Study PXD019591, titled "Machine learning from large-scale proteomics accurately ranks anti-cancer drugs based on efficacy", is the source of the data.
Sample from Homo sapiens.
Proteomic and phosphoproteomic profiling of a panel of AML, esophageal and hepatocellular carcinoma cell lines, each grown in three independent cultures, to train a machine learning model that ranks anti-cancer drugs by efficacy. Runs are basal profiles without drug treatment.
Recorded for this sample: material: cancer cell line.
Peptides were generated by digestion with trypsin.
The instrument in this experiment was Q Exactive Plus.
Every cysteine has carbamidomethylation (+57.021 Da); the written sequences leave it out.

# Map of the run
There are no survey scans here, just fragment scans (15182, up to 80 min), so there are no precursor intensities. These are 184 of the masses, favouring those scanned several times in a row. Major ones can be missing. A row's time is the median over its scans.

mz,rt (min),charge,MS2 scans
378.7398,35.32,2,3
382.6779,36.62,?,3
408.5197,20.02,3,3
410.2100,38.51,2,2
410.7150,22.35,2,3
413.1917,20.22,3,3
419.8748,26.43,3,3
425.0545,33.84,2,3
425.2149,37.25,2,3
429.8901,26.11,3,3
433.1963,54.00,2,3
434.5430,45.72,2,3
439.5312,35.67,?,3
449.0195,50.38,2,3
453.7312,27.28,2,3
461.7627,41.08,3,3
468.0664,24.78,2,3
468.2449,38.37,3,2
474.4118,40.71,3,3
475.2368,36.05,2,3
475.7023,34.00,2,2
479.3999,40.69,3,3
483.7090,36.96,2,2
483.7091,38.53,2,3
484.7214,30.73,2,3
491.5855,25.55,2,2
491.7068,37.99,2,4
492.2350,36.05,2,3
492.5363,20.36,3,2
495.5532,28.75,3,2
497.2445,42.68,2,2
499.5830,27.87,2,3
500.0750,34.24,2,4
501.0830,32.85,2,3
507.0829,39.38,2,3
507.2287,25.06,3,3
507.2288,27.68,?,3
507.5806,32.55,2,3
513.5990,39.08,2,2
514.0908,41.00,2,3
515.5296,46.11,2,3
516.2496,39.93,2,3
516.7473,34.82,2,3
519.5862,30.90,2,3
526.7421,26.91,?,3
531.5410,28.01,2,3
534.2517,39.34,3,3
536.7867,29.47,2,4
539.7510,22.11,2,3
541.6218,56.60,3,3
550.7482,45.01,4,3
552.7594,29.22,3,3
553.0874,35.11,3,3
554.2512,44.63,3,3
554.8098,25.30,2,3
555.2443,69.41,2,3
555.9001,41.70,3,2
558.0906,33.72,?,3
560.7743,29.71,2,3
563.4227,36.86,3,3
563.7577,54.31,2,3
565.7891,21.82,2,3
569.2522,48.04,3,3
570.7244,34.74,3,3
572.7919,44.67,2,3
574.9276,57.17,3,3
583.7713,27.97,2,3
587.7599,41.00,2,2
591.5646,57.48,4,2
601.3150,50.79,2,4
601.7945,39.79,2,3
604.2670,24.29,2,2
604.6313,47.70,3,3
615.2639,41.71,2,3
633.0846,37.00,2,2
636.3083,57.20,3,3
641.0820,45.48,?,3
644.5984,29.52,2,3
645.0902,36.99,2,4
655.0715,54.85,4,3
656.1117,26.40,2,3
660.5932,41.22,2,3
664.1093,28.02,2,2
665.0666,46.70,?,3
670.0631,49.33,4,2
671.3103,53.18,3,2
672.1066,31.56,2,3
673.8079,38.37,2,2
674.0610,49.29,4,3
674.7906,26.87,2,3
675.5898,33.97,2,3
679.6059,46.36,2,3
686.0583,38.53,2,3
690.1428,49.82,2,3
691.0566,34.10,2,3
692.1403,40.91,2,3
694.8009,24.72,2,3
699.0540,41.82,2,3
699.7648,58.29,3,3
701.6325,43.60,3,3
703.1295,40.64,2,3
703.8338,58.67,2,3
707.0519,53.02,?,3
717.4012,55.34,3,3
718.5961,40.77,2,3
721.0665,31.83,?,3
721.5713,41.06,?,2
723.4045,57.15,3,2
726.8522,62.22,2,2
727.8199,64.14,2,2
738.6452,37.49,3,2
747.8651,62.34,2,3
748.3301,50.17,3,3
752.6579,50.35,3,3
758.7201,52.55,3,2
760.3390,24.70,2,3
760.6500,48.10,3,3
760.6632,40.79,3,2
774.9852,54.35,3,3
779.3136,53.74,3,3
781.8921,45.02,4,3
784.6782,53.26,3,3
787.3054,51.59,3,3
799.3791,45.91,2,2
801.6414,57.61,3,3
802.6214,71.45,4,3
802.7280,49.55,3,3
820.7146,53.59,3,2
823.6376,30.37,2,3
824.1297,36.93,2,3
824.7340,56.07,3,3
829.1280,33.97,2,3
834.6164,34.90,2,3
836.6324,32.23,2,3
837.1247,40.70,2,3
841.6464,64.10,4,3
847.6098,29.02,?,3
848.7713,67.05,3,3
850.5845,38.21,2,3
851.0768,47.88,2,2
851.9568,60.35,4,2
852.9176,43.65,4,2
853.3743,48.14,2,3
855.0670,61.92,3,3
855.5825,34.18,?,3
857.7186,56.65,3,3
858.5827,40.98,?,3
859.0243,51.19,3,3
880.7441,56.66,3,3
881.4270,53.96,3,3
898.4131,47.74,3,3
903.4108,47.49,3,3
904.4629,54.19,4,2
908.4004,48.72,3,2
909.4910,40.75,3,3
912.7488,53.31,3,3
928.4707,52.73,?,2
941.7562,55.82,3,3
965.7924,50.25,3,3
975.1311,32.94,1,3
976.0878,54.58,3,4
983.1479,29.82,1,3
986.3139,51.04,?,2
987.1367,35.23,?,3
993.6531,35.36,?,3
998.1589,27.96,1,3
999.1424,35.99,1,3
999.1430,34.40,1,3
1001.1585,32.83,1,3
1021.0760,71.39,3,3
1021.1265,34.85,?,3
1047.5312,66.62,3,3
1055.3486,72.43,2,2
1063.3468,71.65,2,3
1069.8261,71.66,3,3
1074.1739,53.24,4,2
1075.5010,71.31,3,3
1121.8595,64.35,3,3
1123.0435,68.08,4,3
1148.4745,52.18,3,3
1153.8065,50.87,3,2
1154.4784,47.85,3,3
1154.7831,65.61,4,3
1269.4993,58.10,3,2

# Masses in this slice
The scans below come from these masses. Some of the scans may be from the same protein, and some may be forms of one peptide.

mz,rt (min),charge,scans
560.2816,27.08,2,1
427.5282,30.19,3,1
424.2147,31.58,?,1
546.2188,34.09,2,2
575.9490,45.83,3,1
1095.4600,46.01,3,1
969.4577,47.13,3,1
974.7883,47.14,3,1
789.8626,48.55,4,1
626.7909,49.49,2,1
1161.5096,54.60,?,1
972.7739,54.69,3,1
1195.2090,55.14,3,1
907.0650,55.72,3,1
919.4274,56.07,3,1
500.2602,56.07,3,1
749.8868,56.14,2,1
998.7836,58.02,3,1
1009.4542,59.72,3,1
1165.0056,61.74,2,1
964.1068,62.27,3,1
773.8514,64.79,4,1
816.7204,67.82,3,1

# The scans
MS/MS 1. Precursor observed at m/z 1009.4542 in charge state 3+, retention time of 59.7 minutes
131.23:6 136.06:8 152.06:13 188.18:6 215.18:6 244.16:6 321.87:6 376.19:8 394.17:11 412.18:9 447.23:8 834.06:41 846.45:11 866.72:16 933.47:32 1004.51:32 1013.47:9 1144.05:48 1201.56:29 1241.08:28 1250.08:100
Peak labels: 376.19 y4+, 447.23 y5+ +A, 846.45 y9+, 933.47 y10+ +S, 1004.51 y11+ +A
Proposed sequence: VGGT[Phospho]NPN[Deamidated]GGSFEEVLSSTAHASAQSLAGGSR (prob. 0.25); else VGGT[Phospho]N[Deamidated]PNGGSFEEVLSSTAHASAQSLAGGSR (prob. 0.20)
From: Tumor protein D53 (TPD52L1, Q16890), if the peptide is right

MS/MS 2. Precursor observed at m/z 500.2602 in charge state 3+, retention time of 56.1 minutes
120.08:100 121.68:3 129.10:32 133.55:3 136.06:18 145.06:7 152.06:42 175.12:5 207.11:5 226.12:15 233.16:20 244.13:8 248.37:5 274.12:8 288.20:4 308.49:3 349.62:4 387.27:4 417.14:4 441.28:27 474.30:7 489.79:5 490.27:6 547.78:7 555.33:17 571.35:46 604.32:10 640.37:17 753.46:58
Peak labels: 175.12 y1+ +R, 288.20 y2+ +L, 387.27 y3+ +V, 474.30 y4+ +S, 571.35 y5+ +P, 490.27 y8++ +KIS[Phospho], 547.78 y9++ +D, 604.32 y10++ +L, 145.06 b2+ +GS, 640.37 y6-H3PO4+, 753.46 y7-H3PO4+, 441.28 y8-H3PO4++, 555.33 y10-H3PO4++, 274.12 b3-H2O+, 244.13 internal DK, 120.08 F immonium
Proposed sequence: GSFLDKIS[Phospho]PSVLR (prob. 0.99)
From: Specifically androgen-regulated gene protein (SARG, Q9BW04)

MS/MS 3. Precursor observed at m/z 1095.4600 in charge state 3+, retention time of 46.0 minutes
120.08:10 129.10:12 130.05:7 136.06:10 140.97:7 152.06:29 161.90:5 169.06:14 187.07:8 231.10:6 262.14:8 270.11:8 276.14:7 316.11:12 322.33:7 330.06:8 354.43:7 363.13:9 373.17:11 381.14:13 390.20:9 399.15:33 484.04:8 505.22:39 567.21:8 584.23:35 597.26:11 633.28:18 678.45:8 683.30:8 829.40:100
Peak labels: 262.14 y2+ +DK, 390.20 y3+ +Q, 505.22 y4+ +D, 633.28 y5+ +Q, 829.40 y7+ +PV, 187.07 b2+ +EG, 316.11 b3+ +E, 129.10 y1-H2O+, 373.17 y3-NH3+, 169.06 b2-H2O+, 399.15 b4-H2O+, 584.23 b6-H2O+, 683.30 b7-H2O+, 231.10 internal ET, 276.14 internal FQ, 120.08 F immonium
Proposed sequence: EGETQGVAFEHESPADFQNSQS[Phospho]PVQDQDK (prob. 0.55); else EGETQGVAFEHES[Phospho]PADFQNSQSPVQDQDK (prob. 0.20); else EGETQGVAFEHESPADFQNS[Phospho]QSPVQDQDK (prob. 0.10)
The peaks do not settle the modification site.
From: RNA-binding protein 6 (RBM6, P78332)

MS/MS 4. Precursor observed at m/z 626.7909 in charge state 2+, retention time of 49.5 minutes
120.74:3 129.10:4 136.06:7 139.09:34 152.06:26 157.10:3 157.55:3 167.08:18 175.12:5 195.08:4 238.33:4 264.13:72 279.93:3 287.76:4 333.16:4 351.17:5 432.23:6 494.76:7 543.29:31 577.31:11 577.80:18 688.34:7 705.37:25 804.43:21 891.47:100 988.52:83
Peak labels: 175.12 y1+ +R, 577.31 y5+, 705.37 y6+ +Q, 804.43 y7+ +V, 891.47 y8+ +S, 988.52 y9+ +P, 494.76 y9++, 543.29 y10++ +P, 688.34 y6-NH3+, 167.08 b2-H3PO4+, 264.13 b3-H3PO4+, 351.17 b4-H3PO4+, 577.80 precursor-H3PO4++
Proposed sequence: S[Phospho]PPSVQSLAMR (prob. 0.99)
From: Histone-lysine N-methyltransferase EHMT2 (EHMT2, Q96KQ7)

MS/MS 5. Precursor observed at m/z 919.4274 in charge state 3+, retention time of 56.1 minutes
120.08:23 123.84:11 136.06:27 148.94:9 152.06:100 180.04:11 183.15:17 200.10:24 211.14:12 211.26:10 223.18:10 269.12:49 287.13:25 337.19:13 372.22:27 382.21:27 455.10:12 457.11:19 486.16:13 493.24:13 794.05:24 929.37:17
Peak labels: 372.22 y3+ +PQK, 929.37 y8+, 200.10 b2+ +AQ, 287.13 b3+ +S, 269.12 b3-H2O+, 382.21 b4-H2O+, 120.08 F immonium
Proposed sequence: AQSLPSDQPVGTFSPLTTSDTSS[Phospho]PQK (prob. 0.40); else AQSLPSDQPVGTFSPLTTSDTS[Phospho]SPQK (prob. 0.10)
The peaks do not settle the modification site.
From: Serine/threonine-protein kinase PAK 6 (PAK6, Q9NQU5), if the peptide is right

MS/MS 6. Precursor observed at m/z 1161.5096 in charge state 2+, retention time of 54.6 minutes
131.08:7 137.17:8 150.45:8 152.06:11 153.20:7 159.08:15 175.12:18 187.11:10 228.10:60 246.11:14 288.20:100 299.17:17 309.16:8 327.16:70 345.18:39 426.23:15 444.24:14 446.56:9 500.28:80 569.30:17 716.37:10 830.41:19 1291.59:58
Peak labels: 175.12 y1+ +R, 288.20 y2+ +L, 500.28 y4+ +PD, 159.08 b2+ +SA, 246.11 b3+ +S, 345.18 b4+ +V, 444.24 b5+ +V, 569.30 y5-H3PO4+, 716.37 y6-H3PO4+, 830.41 y7-H3PO4+, 1291.59 y12-H3PO4+, 228.10 b3-H2O+, 327.16 b4-H2O+, 426.23 b5-H2O+, 131.08 a2+, 187.11 internal SV
Proposed sequence: SASVVSSDSISTSADNFS[Phospho]PDLR (prob. 0.99)
From: Phosphatidylinositol-3,5-bisphosphate 3-phosphatase MTMR2 (MTMR2, Q13614)

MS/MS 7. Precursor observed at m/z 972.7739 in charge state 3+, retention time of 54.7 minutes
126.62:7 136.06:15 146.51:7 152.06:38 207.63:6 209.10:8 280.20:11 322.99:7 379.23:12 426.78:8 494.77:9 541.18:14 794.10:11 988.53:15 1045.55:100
Peak labels: 988.53 y10+, 494.77 y10++, 1045.55 y11+ +G, 209.10 b2+ +AH, 541.18 b5+ +CGD
Proposed sequence: AHCGDPVSLAAAGDGS[Phospho]PDIGPTGELSGSLK (prob. 0.45); else AHCGDPVS[Phospho]LAAAGDGSPDIGPTGELSGSLK (prob. 0.15)
The peaks do not settle the modification site.
From: FYVE, RhoGEF and PH domain-containing protein 3 (FGD3, Q5JSP0), if the peptide is right

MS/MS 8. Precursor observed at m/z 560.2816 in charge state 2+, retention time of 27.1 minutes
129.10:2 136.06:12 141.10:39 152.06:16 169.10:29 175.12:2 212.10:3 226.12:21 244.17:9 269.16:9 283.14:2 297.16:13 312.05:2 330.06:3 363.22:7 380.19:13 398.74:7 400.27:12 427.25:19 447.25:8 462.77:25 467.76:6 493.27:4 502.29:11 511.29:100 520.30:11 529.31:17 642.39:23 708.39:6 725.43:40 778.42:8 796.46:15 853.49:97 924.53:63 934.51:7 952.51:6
Peak labels: 244.17 y2+ +PK, 400.27 y3+ +R, 529.31 y4+ +E, 642.39 y5+ +L, 169.10 b2+ +PA, 226.12 b3+ +G, 297.16 b4+ +A, 129.10 y1-H2O+, 725.43 y6-H3PO4+, 363.22 y6-H3PO4++, 398.74 y7-H3PO4++, 853.49 y8-H3PO4+, 427.25 y8-H3PO4++, 924.53 y9-H3PO4+, 462.77 y9-H3PO4++, 380.19 b5-H3PO4+, 493.27 b6-H3PO4+, 778.42 b8-H3PO4+, 141.10 a2+, 269.16 a4+, 511.29 precursor-H3PO4++
Proposed sequence: PAGAT[Phospho]LERPK (prob. 0.99)
From: Receptor tyrosine-protein kinase erbB-2 (ERBB2, P04626)

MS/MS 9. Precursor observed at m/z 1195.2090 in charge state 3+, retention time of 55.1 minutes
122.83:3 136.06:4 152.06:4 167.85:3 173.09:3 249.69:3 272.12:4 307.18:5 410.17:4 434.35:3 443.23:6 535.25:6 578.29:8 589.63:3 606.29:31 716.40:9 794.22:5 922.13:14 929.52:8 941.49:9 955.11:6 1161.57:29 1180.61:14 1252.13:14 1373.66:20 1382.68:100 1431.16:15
Peak labels: 716.40 y6+, 929.52 y8+ +NV, 1180.61 y10+ +NH, 1161.57 y22++, 272.12 b3+ +AEA, 1382.68 y26-H3PO4++, 173.09 a2+, 443.23 internal NLTN
Proposed sequence: AEASS[Phospho]PVPYLS[Phospho]PETNPASSTSAVNHNVNLTNVR (prob. 0.45); else AEAS[Phospho]SPVPYLS[Phospho]PETNPASSTSAVNHNVNLTNVR (prob. 0.10)
The peaks do not settle the modification site.
From: Tight junction protein 1 (TJP1, Q07157), if the peptide is right

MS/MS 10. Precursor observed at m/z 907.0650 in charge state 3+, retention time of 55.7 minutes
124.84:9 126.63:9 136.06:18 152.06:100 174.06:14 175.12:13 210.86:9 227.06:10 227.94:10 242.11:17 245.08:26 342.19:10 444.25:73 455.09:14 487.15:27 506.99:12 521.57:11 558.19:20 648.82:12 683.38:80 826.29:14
Peak labels: 175.12 y1+ +R, 444.25 y4+ +PTA, 683.38 y7+ +PAA, 342.19 y7++, 174.06 b1+ +[Acetyl]-M, 487.15 b4-H2O+, 558.19 b5-H2O+, 245.08 internal ED
Proposed sequence: [Acetyl]-MEDSASASLSSAAATGTSTST[Phospho]PAAPTAR (prob. 0.10); else [Acetyl]-MEDS[Phospho]ASASLSSAAATGTSTSTPAAPTAR (prob. 0.10); else [Acetyl]-MEDSASASLSSAAATGTS[Phospho]TSTPAAPTAR (prob. 0.10); else [Acetyl]-MEDSASASLSSAAATGTSTS[Phospho]TPAAPTAR (prob. 0.05)
The peaks do not settle the modification site.
From: Ribosomal L1 domain-containing protein 1 (RSL1D1, O76021), if the peptide is right

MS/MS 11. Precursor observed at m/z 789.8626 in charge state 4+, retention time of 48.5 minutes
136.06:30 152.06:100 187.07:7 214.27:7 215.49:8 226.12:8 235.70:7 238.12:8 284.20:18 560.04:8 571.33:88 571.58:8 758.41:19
Peak labels: 571.33 y5+, 284.20 b3+ +LGL
Proposed sequence: LGLAVIHGEAQCTELDMDDGRHS[Phospho]PPMVK (prob. 0.45); else LGLAVIHGEAQCT[Phospho]ELDMDDGRHSPPMVK (prob. 0.15)
The peaks do not settle the modification site.
From: Phosphoribosyl pyrophosphate synthase-associated protein 1 (PRPSAP1, Q14558), if the peptide is right

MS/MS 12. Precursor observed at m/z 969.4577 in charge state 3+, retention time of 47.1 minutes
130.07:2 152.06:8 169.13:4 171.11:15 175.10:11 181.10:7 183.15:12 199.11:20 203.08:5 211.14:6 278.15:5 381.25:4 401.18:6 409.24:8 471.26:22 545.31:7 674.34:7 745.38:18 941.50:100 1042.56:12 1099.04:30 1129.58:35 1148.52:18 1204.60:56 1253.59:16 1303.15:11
Peak labels: 545.31 y4+, 674.34 y5+ +E, 745.38 y6+ +A, 941.50 y8+ +PV, 471.26 y8++, 1042.56 y9+ +T, 1129.58 y10+ +S, 1148.52 y21++, 1253.59 y23++ +PI, 203.08 b2+ +MA, 401.18 b4+ +PT, 1204.60 y23-H3PO4++, 171.11 internal VA, 181.10 internal PT-H2O, 183.15 internal PI-CO, 199.11 internal PT, 211.14 internal PI, 409.24 internal PTPI
Proposed sequence: MAPTPIPTRS[Phospho]PSDSSTASTPVAEQIER (prob. 0.45); else MAPTPIPTRSPSDSS[Phospho]TASTPVAEQIER (prob. 0.15); else MAPTPIPTRSPSDS[Phospho]STASTPVAEQIER (prob. 0.10); else MAPTPIPTRSPS[Phospho]DSSTASTPVAEQIER (prob. 0.10)
The peaks do not settle the modification site.
From: Drebrin (DBN1, Q16643), if the peptide is right

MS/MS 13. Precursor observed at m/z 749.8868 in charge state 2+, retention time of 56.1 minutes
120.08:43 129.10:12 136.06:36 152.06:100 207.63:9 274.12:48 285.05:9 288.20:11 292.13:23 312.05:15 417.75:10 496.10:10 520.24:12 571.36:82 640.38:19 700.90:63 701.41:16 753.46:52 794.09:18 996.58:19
Peak labels: 288.20 y2+ +LR, 571.36 y5+ +PSV, 292.13 b3+ +GSF, 520.24 b5+ +LD, 640.38 y6-H3PO4+, 753.46 y7-H3PO4+, 996.58 y9-H3PO4+, 274.12 b3-H2O+, 700.90 precursor-H3PO4++, 120.08 F immonium
Proposed sequence: GSFLDKIS[Phospho]PSVLR (prob. 0.99)
From: Specifically androgen-regulated gene protein (SARG, Q9BW04)

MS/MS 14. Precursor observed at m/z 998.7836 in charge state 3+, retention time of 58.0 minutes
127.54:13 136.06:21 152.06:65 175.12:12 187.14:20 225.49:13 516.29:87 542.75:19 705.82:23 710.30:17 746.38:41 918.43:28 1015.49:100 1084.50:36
Peak labels: 175.12 y1+ +R, 516.29 y4+ +PMI, 746.38 y6+ +TE, 918.43 y8+ +GD, 1084.50 y10-H3PO4+, 542.75 y10-H3PO4++, 187.14 a2+
Proposed sequence: TLNAEGTDALGPNVDGTSVS[Phospho]PGDTEPMIR (prob. 0.60)
From: Cytospin-B (SPECC1, Q5M775), if the peptide is right

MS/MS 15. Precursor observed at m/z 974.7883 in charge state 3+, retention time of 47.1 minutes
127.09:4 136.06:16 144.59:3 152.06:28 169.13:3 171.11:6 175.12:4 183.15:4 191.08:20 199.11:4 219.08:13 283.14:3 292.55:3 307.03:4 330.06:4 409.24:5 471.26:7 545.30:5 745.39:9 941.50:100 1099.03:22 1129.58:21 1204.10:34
Peak labels: 175.12 y1+ +R, 545.30 y4+ +QIE, 745.39 y6+ +AE, 941.50 y8+ +PV, 471.26 y8++, 1129.58 y10+ +ST, 219.08 b2+ +M[Oxidation]A, 191.08 a2+, 171.11 internal VA, 199.11 internal PT, 409.24 internal PTPI
Proposed sequence: M[Oxidation]APTPIPTRS[Phospho]PSDSSTASTPVAEQIER (prob. 0.25); else M[Oxidation]APT[Phospho]PIPTRSPSDSSTASTPVAEQIER (prob. 0.10); else M[Oxidation]APTPIPTRSPSDS[Phospho]STASTPVAEQIER (prob. 0.05); else M[Oxidation]APTPIPTRSPSDSS[Phospho]TASTPVAEQIER (prob. 0.05)
The peaks do not settle the modification site.
From: Drebrin (DBN1, Q16643), if the peptide is right

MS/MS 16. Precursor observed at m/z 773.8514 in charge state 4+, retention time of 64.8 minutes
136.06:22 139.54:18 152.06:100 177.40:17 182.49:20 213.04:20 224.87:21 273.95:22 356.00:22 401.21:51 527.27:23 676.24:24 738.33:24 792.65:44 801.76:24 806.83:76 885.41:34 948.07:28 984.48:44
Peak labels: 401.21 y3+ +PER, 738.33 b7+, 885.41 b8+ +F, 984.48 b9+ +V, 527.27 y5-H3PO4+, 806.83 y15-H3PO4++
Proposed sequence: DSLLDGHFVLATLSDTDSHSQDLGS[Phospho]PER (prob. 0.55)
From: Cell cycle checkpoint control protein RAD9A (RAD9A, Q99638), if the peptide is right

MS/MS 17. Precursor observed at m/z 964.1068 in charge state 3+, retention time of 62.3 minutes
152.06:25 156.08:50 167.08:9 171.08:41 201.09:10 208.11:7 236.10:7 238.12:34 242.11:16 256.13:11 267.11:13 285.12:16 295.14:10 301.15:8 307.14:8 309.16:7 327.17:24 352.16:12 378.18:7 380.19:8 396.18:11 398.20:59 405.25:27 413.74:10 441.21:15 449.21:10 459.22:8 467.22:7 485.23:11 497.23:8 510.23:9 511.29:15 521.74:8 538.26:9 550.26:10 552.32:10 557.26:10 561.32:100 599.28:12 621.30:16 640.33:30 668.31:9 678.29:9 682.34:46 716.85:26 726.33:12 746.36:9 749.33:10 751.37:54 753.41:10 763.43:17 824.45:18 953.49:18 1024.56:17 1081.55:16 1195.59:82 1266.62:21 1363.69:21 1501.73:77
Peak labels: 156.08 y1+ +H, 285.12 y2+ +E, 398.20 y3+ +L, 511.29 y4+ +L, 640.33 y5+ +E, 753.41 y6+ +L, 824.45 y7+ +A, 953.49 y8+ +E, 1081.55 y10+ +GA, 1195.59 y12+ +GG, 1266.62 y13+ +A, 1363.69 y14+ +P, 682.34 y14++, 267.11 y2-H2O+, 380.19 y3-H2O+, 716.85 y15-H2O++, 171.08 b2-H3PO4+, 242.11 b3-H3PO4+, 497.23 b6-H3PO4+, 726.33 b9-H3PO4+, 201.09 internal AE, 238.12 internal APS-H2O, 256.13 internal APS, 301.15 internal SAAA, 327.17 internal APSA, 485.23 internal PSAAAS
Proposed sequence: S[Phospho]TAPSAAASASASAAASSPAGGGAEALELLEH (prob. 0.40); else STAPSAAAS[Phospho]ASASAAASSPAGGGAEALELLEH (prob. 0.15); else STAPSAAASASAS[Phospho]AAASSPAGGGAEALELLEH (prob. 0.10); else STAPSAAASAS[Phospho]ASAAASSPAGGGAEALELLEH (prob. 0.10)
The peaks do not settle the modification site.
From: Transcription intermediary factor 1-beta (TRIM28, Q13263), if the peptide is right

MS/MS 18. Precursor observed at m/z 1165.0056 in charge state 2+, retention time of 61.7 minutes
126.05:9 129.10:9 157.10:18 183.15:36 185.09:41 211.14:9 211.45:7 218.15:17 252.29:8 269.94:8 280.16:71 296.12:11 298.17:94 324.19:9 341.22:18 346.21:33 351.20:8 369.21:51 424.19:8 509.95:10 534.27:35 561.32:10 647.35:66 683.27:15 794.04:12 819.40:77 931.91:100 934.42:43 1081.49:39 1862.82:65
Peak labels: 218.15 y2+ +AK, 346.21 y4+ +GA, 534.27 y6+ +GM, 647.35 y7+ +L, 819.40 y9+ +GD, 934.42 y10+ +D, 1081.49 y11+ +F, 185.09 b2+ +SP, 298.17 b3+ +L, 369.21 b4+ +A, 129.10 y1-H2O+, 1862.82 y20-H3PO4+, 931.91 y20-H3PO4++, 280.16 b3-H2O+, 351.20 b4-H2O+, 157.10 a2+, 341.22 a4+, 183.15 internal PL-CO, 211.14 internal PL
Proposed sequence: SPLAPSEGAGS[Phospho]DVFDGDLGMGAAK (prob. 0.55); else SPLAPS[Phospho]EGAGSDVFDGDLGMGAAK (prob. 0.35)
The peaks do not settle the modification site.
From: Receptor tyrosine-protein kinase erbB-2 (ERBB2, P04626)

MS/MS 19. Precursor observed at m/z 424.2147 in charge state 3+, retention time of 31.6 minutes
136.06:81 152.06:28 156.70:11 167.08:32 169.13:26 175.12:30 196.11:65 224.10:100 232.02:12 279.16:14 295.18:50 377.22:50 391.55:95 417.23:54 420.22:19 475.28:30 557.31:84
Peak labels: 175.12 y1+ +R, 557.31 y4+ +PER, 279.16 y4++, 377.22 y6++ +PV, 475.28 y8++ +VP, 417.23 y7-NH3++, 224.10 b3-H3PO4+, 420.22 b5-H3PO4+, 391.55 precursor-H3PO4+++
Proposed sequence: GS[Phospho]PVPPVPERR (prob. 0.90)
From: Protein FAM83H (FAM83H, Q6ZRV2)

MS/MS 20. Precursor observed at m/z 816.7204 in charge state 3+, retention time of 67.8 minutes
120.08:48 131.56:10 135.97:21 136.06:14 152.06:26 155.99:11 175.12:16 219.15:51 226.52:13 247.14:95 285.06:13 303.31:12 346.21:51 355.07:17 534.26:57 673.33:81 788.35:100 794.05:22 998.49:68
Peak labels: 175.12 y1+ +R, 673.33 y5+, 788.35 y6+ +D, 998.49 y8+ +PL, 247.14 b2+ +FV, 346.21 b3+ +V, 534.26 y9-H3PO4++, 219.15 a2+, 120.08 F immonium
Proposed sequence: FVVIQNEDLGPAS[Phospho]PLDSTFYR (prob. 0.90)
From: Receptor tyrosine-protein kinase erbB-2 (ERBB2, P04626)

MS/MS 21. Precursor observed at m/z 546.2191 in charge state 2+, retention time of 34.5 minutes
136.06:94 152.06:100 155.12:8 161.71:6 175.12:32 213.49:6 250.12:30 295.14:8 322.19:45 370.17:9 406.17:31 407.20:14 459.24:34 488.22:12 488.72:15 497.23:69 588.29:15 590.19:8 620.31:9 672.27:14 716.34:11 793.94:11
Peak labels: 175.12 y1+ +R, 322.19 y2+ +F, 459.24 y3+ +H, 588.29 y4+ +E, 716.34 y5+ +Q, 407.20 y6++ +P, 406.17 b4-H3PO4+, 672.27 b6-H3PO4+, 497.23 precursor-H3PO4++
Proposed sequence: [Gln->pyro-Glu]-QS[Phospho]PQEHFR (prob. 0.99)
From: RNA-binding protein 12B (RBM12B, Q8IXT5)

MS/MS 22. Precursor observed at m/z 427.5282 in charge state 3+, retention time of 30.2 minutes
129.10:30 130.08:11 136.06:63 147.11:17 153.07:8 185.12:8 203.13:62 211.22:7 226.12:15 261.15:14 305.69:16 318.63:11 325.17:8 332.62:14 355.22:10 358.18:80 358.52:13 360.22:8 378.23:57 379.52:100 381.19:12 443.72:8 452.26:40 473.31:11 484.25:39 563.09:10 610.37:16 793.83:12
Peak labels: 147.11 y1+ +K, 261.15 y2+ +N, 360.22 y3+ +V, 473.31 y4+ +L, 610.37 y5+ +H, 305.69 y5++, 355.22 y6++ +V, 129.10 y1-H2O+, 130.08 y1-NH3+, 484.25 y8-H2O++
Proposed sequence: S[Phospho]QEM[Oxidation]VHLVNK (prob. 0.99)
From: CD44 antigen (CD44, P16070)

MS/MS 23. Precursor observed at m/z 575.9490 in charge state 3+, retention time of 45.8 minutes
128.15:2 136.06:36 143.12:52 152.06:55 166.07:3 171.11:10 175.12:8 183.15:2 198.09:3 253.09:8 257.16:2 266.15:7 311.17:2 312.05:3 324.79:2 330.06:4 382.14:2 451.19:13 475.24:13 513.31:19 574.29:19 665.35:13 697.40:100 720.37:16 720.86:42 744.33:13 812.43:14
Peak labels: 175.12 y1+ +R, 513.31 y4+ +PLQ, 257.16 y4++, 697.40 y6+ +PS, 812.43 y7+ +D, 475.24 y8++ +H, 574.29 y10++ +PT, 171.11 b2+ +GL, 665.35 y12-H3PO4++, 143.12 a2+, 253.09 internal HD, 451.19 internal PTHD
Proposed sequence: GLQS[Phospho]LPTHDPSPLQR (prob. 0.99)
From: Receptor tyrosine-protein kinase erbB-2 (ERBB2, P04626)

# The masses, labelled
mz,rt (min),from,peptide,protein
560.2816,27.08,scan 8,PAGAT[Phospho]LERPK,ERBB2
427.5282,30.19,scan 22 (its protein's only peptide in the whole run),S[Phospho]QEM[Oxidation]VHLVNK,CD44 (rests on one peptide)
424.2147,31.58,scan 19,GS[Phospho]PVPPVPERR,FAM83H
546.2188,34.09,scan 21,[Gln->pyro-Glu]-QS[Phospho]PQEHFR,RBM12B
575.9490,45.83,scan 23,GLQS[Phospho]LPTHDPSPLQR,ERBB2
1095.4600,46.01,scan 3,EGETQGVAFEHESPADFQNSQS[Phospho]PVQDQDK (site uncertain),RBM6
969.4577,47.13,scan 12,MAPTPIPTRS[Phospho]PSDSSTASTPVAEQIER (only a guess),"DBN1, if the peptide is right"
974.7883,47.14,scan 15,M[Oxidation]APTPIPTRS[Phospho]PSDSSTASTPVAEQIER (only a guess),"DBN1, if the peptide is right"
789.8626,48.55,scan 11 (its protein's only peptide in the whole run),LGLAVIHGEAQCTELDMDDGRHS[Phospho]PPMVK (only a guess),"PRPSAP1, if the peptide is right (rests on one peptide)"
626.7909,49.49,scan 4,S[Phospho]PPSVQSLAMR,EHMT2
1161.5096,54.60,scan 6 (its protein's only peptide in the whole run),SASVVSSDSISTSADNFS[Phospho]PDLR,MTMR2 (rests on one peptide)
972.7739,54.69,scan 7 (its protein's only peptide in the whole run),AHCGDPVSLAAAGDGS[Phospho]PDIGPTGELSGSLK (only a guess),"FGD3, if the peptide is right (rests on one peptide)"
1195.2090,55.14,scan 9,AEASS[Phospho]PVPYLS[Phospho]PETNPASSTSAVNHNVNLTNVR (only a guess),"TJP1, if the peptide is right"
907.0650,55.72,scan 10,[Acetyl]-MEDSASASLSSAAATGTSTST[Phospho]PAAPTAR (only a guess),"RSL1D1, if the peptide is right"
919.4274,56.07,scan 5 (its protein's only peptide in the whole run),AQSLPSDQPVGTFSPLTTSDTSS[Phospho]PQK (only a guess),"PAK6, if the peptide is right (rests on one peptide)"
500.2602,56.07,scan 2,GSFLDKIS[Phospho]PSVLR,SARG
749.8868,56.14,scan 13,GSFLDKIS[Phospho]PSVLR,SARG
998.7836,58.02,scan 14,TLNAEGTDALGPNVDGTSVS[Phospho]PGDTEPMIR (uncertain),"SPECC1, if the peptide is right"
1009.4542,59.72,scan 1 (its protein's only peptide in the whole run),VGGT[Phospho]NPN[Deamidated]GGSFEEVLSSTAHASAQSLAGGSR (only a guess),"TPD52L1, if the peptide is right (rests on one peptide)"
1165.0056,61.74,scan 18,SPLAPSEGAGS[Phospho]DVFDGDLGMGAAK (site uncertain),ERBB2
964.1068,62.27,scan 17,S[Phospho]TAPSAAASASASAAASSPAGGGAEALELLEH (only a guess),"TRIM28, if the peptide is right"
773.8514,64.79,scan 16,DSLLDGHFVLATLSDTDSHSQDLGS[Phospho]PER (uncertain),"RAD9A, if the peptide is right"
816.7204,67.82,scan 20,FVVIQNEDLGPAS[Phospho]PLDSTFYR,ERBB2

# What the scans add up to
- Scans 8, 18, 20 and 23: 4 peptides of Receptor tyrosine-protein kinase erbB-2 (ERBB2, P04626). These scans cover residues 986-1006, 1073-1111 and 1162-1171 of its 1255 residues.